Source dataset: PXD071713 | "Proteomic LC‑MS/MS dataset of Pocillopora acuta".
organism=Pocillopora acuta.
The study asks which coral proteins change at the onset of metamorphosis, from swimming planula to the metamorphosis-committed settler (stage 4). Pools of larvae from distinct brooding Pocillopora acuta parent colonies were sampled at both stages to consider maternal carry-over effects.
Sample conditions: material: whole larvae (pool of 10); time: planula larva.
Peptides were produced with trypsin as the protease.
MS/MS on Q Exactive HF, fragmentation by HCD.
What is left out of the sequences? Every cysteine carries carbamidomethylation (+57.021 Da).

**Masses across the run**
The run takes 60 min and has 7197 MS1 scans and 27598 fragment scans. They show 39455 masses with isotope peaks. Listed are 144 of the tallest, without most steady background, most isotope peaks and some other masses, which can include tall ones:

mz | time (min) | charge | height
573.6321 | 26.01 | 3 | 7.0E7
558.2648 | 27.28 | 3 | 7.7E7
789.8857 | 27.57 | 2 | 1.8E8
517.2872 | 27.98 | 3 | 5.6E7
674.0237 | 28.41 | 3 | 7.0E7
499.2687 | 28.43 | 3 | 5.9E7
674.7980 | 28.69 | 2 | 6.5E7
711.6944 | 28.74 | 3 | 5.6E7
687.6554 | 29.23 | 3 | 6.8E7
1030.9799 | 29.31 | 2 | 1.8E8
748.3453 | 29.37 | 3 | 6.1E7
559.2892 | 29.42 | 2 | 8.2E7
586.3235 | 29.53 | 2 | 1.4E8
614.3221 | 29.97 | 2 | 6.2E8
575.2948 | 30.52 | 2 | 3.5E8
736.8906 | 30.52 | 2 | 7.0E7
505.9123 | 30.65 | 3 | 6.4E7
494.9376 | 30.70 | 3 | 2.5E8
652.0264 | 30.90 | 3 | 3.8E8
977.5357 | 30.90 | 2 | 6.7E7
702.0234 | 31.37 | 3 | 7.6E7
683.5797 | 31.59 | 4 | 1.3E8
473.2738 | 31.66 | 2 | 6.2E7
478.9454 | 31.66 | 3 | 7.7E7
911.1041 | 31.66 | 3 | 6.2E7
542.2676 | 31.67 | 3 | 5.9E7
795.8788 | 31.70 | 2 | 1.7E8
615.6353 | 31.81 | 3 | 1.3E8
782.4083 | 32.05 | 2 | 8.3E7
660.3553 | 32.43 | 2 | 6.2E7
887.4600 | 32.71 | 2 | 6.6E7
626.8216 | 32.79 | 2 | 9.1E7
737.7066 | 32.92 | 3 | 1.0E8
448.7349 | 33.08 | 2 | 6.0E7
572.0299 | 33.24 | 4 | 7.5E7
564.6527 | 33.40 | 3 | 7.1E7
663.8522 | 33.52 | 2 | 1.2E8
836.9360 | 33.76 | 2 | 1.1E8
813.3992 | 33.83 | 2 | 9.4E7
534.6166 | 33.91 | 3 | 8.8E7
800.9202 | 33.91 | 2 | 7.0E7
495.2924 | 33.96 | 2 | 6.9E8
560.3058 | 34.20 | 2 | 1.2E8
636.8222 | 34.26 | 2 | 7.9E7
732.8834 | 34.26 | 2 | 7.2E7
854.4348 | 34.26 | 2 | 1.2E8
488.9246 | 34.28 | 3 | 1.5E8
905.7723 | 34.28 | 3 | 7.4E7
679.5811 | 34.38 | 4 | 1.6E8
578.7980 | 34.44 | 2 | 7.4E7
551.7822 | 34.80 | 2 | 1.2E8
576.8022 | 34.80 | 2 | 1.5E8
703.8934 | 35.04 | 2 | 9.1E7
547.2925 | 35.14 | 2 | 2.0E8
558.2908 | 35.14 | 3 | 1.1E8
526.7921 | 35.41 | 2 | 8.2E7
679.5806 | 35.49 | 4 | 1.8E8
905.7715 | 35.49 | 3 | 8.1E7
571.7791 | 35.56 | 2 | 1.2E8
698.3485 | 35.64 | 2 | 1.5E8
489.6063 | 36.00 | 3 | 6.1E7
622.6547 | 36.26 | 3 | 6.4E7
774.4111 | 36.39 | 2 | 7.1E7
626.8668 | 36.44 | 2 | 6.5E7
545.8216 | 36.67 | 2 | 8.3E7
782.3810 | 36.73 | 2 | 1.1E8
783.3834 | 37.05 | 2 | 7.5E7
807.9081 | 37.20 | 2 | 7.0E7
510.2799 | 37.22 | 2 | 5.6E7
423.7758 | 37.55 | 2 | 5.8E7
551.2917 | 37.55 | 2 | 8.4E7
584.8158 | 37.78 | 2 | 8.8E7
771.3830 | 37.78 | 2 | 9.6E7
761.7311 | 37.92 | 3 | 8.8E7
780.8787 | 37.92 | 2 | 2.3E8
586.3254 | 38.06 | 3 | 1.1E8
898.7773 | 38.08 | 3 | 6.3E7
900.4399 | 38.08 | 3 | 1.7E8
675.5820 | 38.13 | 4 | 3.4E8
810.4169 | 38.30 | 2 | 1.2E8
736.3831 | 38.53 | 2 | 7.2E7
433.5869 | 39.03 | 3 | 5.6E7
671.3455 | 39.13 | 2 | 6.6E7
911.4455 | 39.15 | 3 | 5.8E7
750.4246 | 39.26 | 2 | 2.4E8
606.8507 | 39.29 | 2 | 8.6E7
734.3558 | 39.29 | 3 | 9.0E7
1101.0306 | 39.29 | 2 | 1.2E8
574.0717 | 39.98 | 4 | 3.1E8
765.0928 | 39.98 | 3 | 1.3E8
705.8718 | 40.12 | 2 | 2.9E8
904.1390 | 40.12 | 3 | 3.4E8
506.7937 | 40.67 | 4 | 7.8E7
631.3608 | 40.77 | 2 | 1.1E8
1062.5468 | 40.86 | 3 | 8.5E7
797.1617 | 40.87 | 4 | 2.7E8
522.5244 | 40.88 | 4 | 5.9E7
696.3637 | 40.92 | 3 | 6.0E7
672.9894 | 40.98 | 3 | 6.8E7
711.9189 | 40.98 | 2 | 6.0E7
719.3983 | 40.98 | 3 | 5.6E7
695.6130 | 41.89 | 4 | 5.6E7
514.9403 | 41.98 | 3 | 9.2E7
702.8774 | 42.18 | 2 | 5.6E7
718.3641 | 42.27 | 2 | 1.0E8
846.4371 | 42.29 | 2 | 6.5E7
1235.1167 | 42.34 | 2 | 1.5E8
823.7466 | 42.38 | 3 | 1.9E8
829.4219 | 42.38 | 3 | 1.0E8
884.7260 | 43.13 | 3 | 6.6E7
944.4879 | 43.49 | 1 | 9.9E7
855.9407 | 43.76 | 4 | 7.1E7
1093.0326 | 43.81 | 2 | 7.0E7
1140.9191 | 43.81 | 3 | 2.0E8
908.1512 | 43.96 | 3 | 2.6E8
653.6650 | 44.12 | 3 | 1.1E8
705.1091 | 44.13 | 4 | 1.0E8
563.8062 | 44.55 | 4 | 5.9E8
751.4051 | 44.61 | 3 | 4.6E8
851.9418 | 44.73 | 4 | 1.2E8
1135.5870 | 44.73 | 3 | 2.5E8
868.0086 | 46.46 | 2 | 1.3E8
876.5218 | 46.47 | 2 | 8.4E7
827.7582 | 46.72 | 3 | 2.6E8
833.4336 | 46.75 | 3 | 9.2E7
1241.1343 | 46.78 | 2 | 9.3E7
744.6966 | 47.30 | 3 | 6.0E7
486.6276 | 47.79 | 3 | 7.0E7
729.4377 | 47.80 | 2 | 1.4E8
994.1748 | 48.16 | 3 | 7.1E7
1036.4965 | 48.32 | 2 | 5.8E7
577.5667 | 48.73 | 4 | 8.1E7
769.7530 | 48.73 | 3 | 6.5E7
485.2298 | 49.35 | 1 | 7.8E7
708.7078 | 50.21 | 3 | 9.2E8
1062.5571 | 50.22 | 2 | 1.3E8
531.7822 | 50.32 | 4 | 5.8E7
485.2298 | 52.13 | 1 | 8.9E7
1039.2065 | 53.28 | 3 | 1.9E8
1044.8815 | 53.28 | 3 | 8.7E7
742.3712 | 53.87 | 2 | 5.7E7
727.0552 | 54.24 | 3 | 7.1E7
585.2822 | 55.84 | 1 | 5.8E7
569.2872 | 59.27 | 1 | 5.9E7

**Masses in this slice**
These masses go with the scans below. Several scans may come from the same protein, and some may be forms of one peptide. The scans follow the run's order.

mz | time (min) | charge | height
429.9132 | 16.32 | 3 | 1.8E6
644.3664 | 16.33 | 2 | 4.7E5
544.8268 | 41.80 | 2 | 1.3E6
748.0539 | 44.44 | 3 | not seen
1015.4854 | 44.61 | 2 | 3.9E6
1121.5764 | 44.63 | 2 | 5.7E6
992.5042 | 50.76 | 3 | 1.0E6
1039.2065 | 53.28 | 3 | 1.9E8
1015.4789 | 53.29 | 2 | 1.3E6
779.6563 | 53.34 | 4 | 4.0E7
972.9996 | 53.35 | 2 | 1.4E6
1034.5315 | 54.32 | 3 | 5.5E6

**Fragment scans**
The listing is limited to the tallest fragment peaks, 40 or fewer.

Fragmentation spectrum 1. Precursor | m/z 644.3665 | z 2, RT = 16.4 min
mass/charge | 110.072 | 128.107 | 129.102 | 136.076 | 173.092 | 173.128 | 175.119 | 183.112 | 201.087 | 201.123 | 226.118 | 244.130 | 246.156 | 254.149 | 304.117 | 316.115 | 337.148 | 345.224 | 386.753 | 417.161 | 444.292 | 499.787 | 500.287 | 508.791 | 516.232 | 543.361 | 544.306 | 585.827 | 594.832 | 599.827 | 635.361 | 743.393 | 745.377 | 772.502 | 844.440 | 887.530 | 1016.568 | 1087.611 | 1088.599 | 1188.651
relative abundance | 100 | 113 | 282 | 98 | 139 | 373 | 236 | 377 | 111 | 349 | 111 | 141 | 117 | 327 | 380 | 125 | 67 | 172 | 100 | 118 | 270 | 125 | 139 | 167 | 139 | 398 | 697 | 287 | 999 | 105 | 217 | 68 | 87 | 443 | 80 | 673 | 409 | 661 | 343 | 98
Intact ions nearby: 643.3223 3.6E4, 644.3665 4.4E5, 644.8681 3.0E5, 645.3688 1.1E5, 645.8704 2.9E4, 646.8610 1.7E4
Peak annotations:
m/z 175.12: y1
m/z 246.16: y2
m/z 345.22: y3
m/z 444.29: y4
m/z 543.36: y5
m/z 772.50: y7
m/z 386.75: y7++
m/z 887.53: y8
m/z 1016.57: y9
m/z 508.79: y9++
m/z 1087.61: y10
m/z 544.31: y10++
m/z 1188.65: y11
m/z 594.83: y11++
m/z 201.12: b2
m/z 516.23: b5
m/z 745.38: b7
m/z 844.44: b8
m/z 499.79: y9-H2O++
m/z 585.83: y11-H2O++
m/z 183.11: b2-H2O
m/z 254.15: b3-H2O
m/z 173.13: a2
m/z 635.36: precursor-H2O++
m/z 173.09: internal-TA
m/z 201.09: internal-AE
m/z 244.13: internal-DK
m/z 316.12: internal-AED
m/z 417.16: internal-TAED
m/z 500.29: y9-H2O++ M+1
Ranked matches:
  VTAEDKTVVVAR - 99%
Source protein: Choloylglycine hydrolase/NAAA C-terminal domain-containing protein (PMEA_00025238, A0AAU9XLW7, Pocillopora meandrina)

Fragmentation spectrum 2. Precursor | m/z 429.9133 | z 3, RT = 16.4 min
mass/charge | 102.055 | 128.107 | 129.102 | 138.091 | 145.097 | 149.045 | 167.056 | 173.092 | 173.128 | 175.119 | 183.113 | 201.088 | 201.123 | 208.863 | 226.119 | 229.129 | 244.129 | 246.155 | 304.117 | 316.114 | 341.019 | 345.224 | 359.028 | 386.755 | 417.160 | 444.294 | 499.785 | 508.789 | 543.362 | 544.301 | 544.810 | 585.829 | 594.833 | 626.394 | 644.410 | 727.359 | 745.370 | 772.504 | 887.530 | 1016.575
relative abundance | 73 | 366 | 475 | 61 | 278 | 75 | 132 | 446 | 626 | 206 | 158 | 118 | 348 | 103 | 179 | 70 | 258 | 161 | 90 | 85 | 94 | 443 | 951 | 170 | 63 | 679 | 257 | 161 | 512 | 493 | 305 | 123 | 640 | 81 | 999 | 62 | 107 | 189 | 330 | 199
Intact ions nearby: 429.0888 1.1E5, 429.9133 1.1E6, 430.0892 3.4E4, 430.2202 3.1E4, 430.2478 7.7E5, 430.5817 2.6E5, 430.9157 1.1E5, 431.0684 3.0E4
Same neutral mass as scan 1, in a different charge state and at about the same time. Shared peaks include that scan's y5, y7, y7++, y8, y9, y9++, y10++ and y11++.
Peak annotations:
m/z 175.12: y1
m/z 246.16: y2
m/z 345.22: y3
m/z 444.29: y4
m/z 543.36: y5
m/z 644.41: y6
m/z 772.50: y7
m/z 386.76: y7++
m/z 887.53: y8
m/z 1016.58: y9
m/z 508.79: y9++
m/z 544.30: y10++
m/z 594.83: y11++
m/z 201.12: b2
m/z 745.37: b7
m/z 229.13: y2-NH3
m/z 626.39: y6-H2O
m/z 499.79: y9-H2O++
m/z 585.83: y11-H2O++
m/z 183.11: b2-H2O
m/z 727.36: b7-H2O
m/z 173.13: a2
m/z 145.10: internal-TA-CO
m/z 173.09: internal-TA
m/z 201.09: internal-AE
m/z 244.13: internal-DK
m/z 316.11: internal-AED
m/z 417.16: internal-TAED
m/z 102.06: imm E
Ranked matches:
  VTAEDKTVVVAR - 99%
Source protein: Choloylglycine hydrolase/NAAA C-terminal domain-containing protein (PMEA_00025238, A0AAU9XLW7, Pocillopora meandrina)

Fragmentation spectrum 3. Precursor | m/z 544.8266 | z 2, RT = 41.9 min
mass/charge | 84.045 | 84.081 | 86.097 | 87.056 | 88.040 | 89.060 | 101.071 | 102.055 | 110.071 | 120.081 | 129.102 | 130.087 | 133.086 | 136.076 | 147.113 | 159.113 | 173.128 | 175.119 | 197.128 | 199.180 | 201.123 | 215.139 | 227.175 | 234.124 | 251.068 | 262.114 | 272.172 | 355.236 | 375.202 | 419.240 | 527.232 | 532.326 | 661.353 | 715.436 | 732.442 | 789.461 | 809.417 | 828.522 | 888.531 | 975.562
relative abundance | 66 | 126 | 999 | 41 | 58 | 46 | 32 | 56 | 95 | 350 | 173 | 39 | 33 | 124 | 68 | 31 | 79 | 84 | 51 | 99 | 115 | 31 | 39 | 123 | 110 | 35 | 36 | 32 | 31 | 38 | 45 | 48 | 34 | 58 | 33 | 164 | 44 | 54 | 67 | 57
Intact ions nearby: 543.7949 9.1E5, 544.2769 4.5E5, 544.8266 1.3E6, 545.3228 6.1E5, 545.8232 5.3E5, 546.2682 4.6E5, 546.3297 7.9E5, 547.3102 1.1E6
Peak annotations:
m/z 175.12: y1
m/z 272.17: y2
m/z 419.24: y3
m/z 532.33: y4
m/z 732.44: y6
m/z 789.46: y7
m/z 888.53: y8
m/z 975.56: y9
m/z 201.12: b2
m/z 173.13: a2
m/z 199.18: internal-LL-CO
m/z 227.18: internal-LL
m/z 86.10: imm L/I
m/z 120.08: imm F
Ranked matches:
  LSVGSLLFPR - 99%
Source protein: a variant or close relative of Choloylglycine hydrolase/NAAA C-terminal domain-containing protein (PMEA_00025238, A0AAU9XLW7, Pocillopora meandrina)

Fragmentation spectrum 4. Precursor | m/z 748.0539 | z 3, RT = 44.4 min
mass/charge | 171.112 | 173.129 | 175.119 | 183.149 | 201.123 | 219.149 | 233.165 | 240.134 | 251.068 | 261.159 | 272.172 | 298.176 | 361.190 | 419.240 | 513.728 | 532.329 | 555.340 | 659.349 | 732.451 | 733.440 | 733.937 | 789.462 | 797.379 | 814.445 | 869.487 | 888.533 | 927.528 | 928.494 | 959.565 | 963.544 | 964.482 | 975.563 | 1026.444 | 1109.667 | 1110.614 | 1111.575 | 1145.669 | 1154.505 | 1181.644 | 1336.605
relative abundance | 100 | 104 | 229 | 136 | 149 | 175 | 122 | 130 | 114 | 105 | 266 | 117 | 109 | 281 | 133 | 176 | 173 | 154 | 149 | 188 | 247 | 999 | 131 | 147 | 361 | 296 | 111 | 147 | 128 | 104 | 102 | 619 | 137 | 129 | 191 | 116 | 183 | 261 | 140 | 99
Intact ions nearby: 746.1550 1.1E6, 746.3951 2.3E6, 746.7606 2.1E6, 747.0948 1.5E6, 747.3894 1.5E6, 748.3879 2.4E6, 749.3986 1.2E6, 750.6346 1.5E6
Compared with scan 3, this peptide measures about 1153.50 Da heavier. Shared peaks include scan 3's y1, y2, y3, y4, y7, y8 and y9.
Peak annotations:
m/z 175.12: y1
m/z 272.17: y2
m/z 419.24: y3
m/z 532.33: y4
m/z 789.46: y7
m/z 888.53: y8
m/z 975.56: y9
m/z 1145.67: y11
m/z 298.18: b3
m/z 797.38: b9
m/z 1026.44: b11
m/z 1154.51: b13
m/z 964.48: y20-NH3++
m/z 1336.61: b15-H2O
m/z 171.11: internal-GL
m/z 173.13: internal-LS-CO
m/z 201.12: internal-LS
m/z 233.17: internal-LF-CO
m/z 261.16: internal-LF
Ranked matches:
  SPIAGADGQNDAGLSVGSLLFPR - 99%
Source protein: a variant or close relative of Choloylglycine hydrolase/NAAA C-terminal domain-containing protein (PMEA_00025238, A0AAU9XLW7, Pocillopora meandrina)

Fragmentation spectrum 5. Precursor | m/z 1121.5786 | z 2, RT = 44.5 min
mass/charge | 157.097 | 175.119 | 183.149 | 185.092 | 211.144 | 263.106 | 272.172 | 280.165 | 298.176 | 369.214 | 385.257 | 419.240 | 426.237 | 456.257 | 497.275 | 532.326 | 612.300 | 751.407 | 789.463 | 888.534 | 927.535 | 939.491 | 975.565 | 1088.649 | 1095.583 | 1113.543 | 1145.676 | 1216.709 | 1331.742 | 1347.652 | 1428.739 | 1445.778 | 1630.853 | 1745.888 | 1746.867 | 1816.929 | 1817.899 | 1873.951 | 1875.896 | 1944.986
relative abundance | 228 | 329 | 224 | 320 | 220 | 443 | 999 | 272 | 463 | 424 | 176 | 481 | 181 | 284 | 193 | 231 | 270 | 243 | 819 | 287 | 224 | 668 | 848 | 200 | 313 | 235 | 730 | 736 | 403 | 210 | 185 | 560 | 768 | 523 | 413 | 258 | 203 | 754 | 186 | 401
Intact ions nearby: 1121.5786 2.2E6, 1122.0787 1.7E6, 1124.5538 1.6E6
Same neutral mass as scan 4, in a different charge state and at about the same time. Shared peaks include that scan's y1, y2, y3, y4, y7, y8, y9 and y11.
Peak annotations:
m/z 175.12: y1
m/z 272.17: y2
m/z 419.24: y3
m/z 532.33: y4
m/z 789.46: y7
m/z 888.53: y8
m/z 975.57: y9
m/z 1088.65: y10
m/z 1145.68: y11
m/z 1216.71: y12
m/z 1331.74: y13
m/z 1445.78: y14
m/z 1630.85: y16
m/z 1745.89: y17
m/z 1816.93: y18
m/z 1873.95: y19
m/z 1944.99: y20
m/z 185.09: b2
m/z 298.18: b3
m/z 369.21: b4
m/z 426.24: b5
m/z 497.28: b6
m/z 612.30: b7
m/z 1428.74: y14-NH3
m/z 280.17: b3-H2O
m/z 157.10: a2
m/z 183.15: internal-PI-CO
m/z 211.14: internal-PI
Ranked matches:
  SPIAGADGQNDAGLSVGSLLFPR - 99%
Source protein: a variant or close relative of Choloylglycine hydrolase/NAAA C-terminal domain-containing protein (PMEA_00025238, A0AAU9XLW7, Pocillopora meandrina)

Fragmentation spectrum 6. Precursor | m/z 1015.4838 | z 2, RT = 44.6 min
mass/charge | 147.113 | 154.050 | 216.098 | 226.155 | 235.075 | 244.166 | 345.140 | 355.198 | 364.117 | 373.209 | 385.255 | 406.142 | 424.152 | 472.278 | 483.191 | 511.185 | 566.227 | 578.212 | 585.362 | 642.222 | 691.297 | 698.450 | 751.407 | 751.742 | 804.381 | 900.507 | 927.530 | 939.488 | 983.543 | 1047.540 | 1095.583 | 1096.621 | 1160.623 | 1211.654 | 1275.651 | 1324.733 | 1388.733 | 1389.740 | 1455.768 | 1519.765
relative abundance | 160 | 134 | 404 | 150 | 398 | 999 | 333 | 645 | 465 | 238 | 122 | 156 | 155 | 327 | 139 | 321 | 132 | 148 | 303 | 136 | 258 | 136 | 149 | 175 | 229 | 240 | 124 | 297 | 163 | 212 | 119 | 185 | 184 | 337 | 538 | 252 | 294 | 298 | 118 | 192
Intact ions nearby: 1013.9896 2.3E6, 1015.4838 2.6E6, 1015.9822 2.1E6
Peak annotations:
m/z 147.11: y1
m/z 244.17: y2
m/z 373.21: y3
m/z 472.28: y4
m/z 585.36: y5
m/z 698.45: y6
m/z 900.51: y8
m/z 1047.54: y9
m/z 1160.62: y10
m/z 1275.65: y11
m/z 1388.73: y12
m/z 1519.77: y13
m/z 235.08: b2
m/z 364.12: b3
m/z 511.19: b4
m/z 642.22: b5
m/z 226.16: y2-H2O
m/z 355.20: y3-H2O
m/z 983.54: y9-CH4SO
m/z 1096.62: y10-CH4SO
m/z 1211.65: y11-CH4SO
m/z 1324.73: y12-CH4SO
m/z 1455.77: y13-CH4SO
m/z 483.19: a4
m/z 406.14: internal-M(ox)EF-H2O
m/z 424.15: internal-M(ox)EF
m/z 1389.74: y12 M+1
Ranked matches:
  SM(ox)EFMIDLM(ox)SDIIVEPK - 99%
Source protein: Choloylglycine hydrolase/NAAA C-terminal domain-containing protein (PMEA_00025238, A0AAU9XLW7, Pocillopora meandrina)

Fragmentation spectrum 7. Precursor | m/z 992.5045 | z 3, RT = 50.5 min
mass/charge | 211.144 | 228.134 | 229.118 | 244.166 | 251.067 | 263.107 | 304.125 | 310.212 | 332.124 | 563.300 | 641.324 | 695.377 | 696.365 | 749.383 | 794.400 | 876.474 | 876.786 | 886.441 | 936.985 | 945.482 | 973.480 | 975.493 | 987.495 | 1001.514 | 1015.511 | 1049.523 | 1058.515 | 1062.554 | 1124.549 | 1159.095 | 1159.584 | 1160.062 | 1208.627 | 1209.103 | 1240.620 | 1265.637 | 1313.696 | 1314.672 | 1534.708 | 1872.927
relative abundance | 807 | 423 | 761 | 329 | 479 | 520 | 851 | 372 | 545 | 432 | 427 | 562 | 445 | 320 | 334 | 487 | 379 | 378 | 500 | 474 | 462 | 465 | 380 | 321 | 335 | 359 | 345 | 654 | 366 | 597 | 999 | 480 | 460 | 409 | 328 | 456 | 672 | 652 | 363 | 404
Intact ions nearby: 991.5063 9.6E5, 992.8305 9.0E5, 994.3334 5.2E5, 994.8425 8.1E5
Peak annotations: none made
Ranked matches: none found

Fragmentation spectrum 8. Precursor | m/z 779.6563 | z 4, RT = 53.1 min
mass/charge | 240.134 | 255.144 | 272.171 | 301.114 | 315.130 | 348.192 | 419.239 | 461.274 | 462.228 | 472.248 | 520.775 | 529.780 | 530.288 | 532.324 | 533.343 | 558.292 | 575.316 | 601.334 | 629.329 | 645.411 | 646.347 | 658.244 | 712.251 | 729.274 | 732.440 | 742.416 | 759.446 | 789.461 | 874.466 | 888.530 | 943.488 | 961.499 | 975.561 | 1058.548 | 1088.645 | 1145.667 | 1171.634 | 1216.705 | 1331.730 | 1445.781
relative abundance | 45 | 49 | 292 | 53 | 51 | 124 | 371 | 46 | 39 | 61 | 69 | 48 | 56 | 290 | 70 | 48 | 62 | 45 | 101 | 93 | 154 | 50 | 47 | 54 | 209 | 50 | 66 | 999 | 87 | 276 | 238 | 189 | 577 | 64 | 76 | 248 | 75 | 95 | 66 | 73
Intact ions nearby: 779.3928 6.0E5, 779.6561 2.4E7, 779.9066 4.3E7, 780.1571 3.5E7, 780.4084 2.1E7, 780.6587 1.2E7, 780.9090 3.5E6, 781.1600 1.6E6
Peak annotations: none made
Ranked matches: none found

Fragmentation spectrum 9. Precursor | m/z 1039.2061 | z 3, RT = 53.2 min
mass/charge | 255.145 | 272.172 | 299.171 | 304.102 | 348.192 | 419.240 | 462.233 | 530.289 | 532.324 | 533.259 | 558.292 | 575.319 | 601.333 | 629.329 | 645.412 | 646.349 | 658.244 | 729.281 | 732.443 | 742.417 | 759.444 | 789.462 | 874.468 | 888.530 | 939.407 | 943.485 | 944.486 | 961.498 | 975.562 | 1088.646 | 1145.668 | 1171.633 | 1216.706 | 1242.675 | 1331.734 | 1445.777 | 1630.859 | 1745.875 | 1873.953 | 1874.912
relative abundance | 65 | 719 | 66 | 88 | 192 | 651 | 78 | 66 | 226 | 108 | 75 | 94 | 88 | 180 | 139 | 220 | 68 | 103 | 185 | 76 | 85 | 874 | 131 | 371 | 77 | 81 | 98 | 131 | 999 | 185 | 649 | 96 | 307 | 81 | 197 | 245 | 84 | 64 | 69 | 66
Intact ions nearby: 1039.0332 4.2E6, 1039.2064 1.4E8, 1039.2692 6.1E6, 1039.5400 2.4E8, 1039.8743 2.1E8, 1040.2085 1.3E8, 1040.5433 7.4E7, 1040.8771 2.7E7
Peak annotations: none made
Ranked matches: none found

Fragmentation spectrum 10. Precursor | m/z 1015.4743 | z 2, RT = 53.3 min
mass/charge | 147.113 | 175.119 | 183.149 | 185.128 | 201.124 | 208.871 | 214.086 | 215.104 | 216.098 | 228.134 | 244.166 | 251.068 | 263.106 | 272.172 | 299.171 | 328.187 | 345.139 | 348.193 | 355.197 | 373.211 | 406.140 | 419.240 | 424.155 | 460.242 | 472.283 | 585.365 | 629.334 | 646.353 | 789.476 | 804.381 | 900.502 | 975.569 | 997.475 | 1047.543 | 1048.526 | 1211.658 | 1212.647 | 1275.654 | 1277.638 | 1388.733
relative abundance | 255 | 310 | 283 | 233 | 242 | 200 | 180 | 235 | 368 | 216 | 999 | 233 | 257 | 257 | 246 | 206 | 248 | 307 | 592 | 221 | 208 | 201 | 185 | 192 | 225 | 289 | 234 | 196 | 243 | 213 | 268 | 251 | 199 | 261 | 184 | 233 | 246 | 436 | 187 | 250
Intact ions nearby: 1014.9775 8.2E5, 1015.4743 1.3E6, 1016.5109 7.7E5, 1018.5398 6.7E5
Peak annotations:
m/z 147.11: y1
m/z 244.17: y2
m/z 373.21: y3
m/z 472.28: y4
m/z 585.37: y5
m/z 900.50: y8
m/z 1047.54: y9
m/z 1275.65: y11
m/z 1388.73: y12
m/z 355.20: y3-H2O
m/z 1211.66: y11-CH4SO
m/z 629.33: y11-H2O++
m/z 424.16: internal-MEY
Ranked matches:
  SMEYMIDLM(ox)SDIIVEPK - 99%
Source protein: a variant or close relative of Choloylglycine hydrolase/NAAA C-terminal domain-containing protein (PMEA_00025238, A0AAU9XLW7, Pocillopora meandrina)

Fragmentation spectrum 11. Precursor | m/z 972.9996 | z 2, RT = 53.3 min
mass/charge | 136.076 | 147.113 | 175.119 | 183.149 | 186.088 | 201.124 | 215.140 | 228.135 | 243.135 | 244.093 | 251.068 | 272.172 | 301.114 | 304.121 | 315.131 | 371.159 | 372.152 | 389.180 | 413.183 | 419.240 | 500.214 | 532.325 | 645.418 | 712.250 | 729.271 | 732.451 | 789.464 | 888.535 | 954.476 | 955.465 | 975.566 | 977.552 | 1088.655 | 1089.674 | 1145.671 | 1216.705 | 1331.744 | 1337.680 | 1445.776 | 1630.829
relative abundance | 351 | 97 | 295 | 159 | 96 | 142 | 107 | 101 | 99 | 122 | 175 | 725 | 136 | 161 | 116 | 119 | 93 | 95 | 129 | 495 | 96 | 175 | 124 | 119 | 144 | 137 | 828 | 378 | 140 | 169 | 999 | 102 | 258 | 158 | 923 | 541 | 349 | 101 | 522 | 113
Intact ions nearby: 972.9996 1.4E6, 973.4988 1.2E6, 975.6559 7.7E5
Against scan 4, the neutral mass is about 297.16 Da lighter. The peaks in common include that scan's y1, y2, y3, y4, y7, y8, y9 and y11. Shifted by that mass: that scan's b9 to 500.21 (b6 here), b11 to 729.27 (b8 here).
Peak annotations:
m/z 175.12: y1
m/z 272.17: y2
m/z 419.24: y3
m/z 532.33: y4
m/z 645.42: y5
m/z 732.45: y6
m/z 789.46: y7
m/z 888.54: y8
m/z 975.57: y9
m/z 1088.66: y10
m/z 1145.67: y11
m/z 1216.71: y12
m/z 1331.74: y13
m/z 1445.78: y14
m/z 315.13: b4
m/z 372.15: b5
m/z 500.21: b6
m/z 729.27: b8
m/z 712.25: b8-NH3
m/z 186.09: internal-GQ
m/z 201.12: internal-LS
m/z 244.09: internal-GAD
m/z 301.11: internal-DGQ
Ranked matches:
  AGADGQNDAGLSVGSLLFPR - 99%
Source protein: a variant or close relative of Choloylglycine hydrolase/NAAA C-terminal domain-containing protein (PMEA_00025238, A0AAU9XLW7, Pocillopora meandrina)

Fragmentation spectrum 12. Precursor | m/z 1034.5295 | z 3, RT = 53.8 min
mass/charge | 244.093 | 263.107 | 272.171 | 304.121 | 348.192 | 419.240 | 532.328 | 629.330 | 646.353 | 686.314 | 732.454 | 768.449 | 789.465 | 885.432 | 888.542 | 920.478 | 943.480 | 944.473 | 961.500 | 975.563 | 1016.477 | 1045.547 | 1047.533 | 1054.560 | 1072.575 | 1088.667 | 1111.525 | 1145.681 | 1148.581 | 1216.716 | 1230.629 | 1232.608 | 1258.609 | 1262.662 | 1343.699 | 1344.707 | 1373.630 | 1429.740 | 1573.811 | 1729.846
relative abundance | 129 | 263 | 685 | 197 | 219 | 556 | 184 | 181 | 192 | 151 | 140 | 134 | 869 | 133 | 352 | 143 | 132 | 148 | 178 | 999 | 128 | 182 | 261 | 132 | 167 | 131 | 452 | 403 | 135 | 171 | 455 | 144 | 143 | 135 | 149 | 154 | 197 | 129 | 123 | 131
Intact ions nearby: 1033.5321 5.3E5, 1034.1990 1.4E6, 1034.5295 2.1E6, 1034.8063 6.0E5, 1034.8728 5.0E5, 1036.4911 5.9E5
Compared with scan 5, the neutral mass is about 859.42 Da heavier. Recurring here: that scan's y3, y4, y7, y8, y9, y10, y11 and y12.
Peak annotations:
m/z 272.17: y2
m/z 419.24: y3
m/z 532.33: y4
m/z 732.45: y6
m/z 789.47: y7
m/z 888.54: y8
m/z 975.56: y9
m/z 1088.67: y10
m/z 1145.68: y11
m/z 1216.72: y12
m/z 1573.81: y15
m/z 348.19: b3
m/z 244.09: internal-GAD
Ranked matches:
  IAYLNGLDSPIAGADGQNDAGLSVGSLLFPR - 90%
Source protein: a variant or close relative of Choloylglycine hydrolase/NAAA C-terminal domain-containing protein (PMEA_00025238, A0AAU9XLW7, Pocillopora meandrina)

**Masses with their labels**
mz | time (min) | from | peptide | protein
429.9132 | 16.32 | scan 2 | VTAEDKTVVVAR | Choloylglycine hydrolase/NAAA C-terminal domain-containing protein (A0AAU9XLW7)
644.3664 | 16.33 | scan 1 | VTAEDKTVVVAR | Choloylglycine hydrolase/NAAA C-terminal domain-containing protein (A0AAU9XLW7)
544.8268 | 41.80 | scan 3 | LSVGSLLFPR | a variant or close relative of Choloylglycine hydrolase/NAAA C-terminal domain-containing protein (A0AAU9XLW7)
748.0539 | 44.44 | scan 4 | SPIAGADGQNDAGLSVGSLLFPR | a variant or close relative of Choloylglycine hydrolase/NAAA C-terminal domain-containing protein (A0AAU9XLW7)
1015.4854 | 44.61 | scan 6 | SM(ox)EFMIDLM(ox)SDIIVEPK | Choloylglycine hydrolase/NAAA C-terminal domain-containing protein (A0AAU9XLW7)
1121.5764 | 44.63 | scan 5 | SPIAGADGQNDAGLSVGSLLFPR | a variant or close relative of Choloylglycine hydrolase/NAAA C-terminal domain-containing protein (A0AAU9XLW7)
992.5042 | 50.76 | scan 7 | not assigned | -
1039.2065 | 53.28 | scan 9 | not assigned | -
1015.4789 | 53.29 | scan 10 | SMEYMIDLM(ox)SDIIVEPK | a variant or close relative of Choloylglycine hydrolase/NAAA C-terminal domain-containing protein (A0AAU9XLW7)
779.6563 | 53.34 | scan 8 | not assigned | -
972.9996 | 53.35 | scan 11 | AGADGQNDAGLSVGSLLFPR | a variant or close relative of Choloylglycine hydrolase/NAAA C-terminal domain-containing protein (A0AAU9XLW7)
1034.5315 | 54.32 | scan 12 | IAYLNGLDSPIAGADGQNDAGLSVGSLLFPR | a variant or close relative of Choloylglycine hydrolase/NAAA C-terminal domain-containing protein (A0AAU9XLW7)

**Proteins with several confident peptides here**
- Scans 1, 2, 3, 4, 5, 6, 10, 11 and 12: 7 peptides of Choloylglycine hydrolase/NAAA C-terminal domain-containing protein (PMEA_00025238, A0AAU9XLW7, Pocillopora meandrina) or of its close relatives.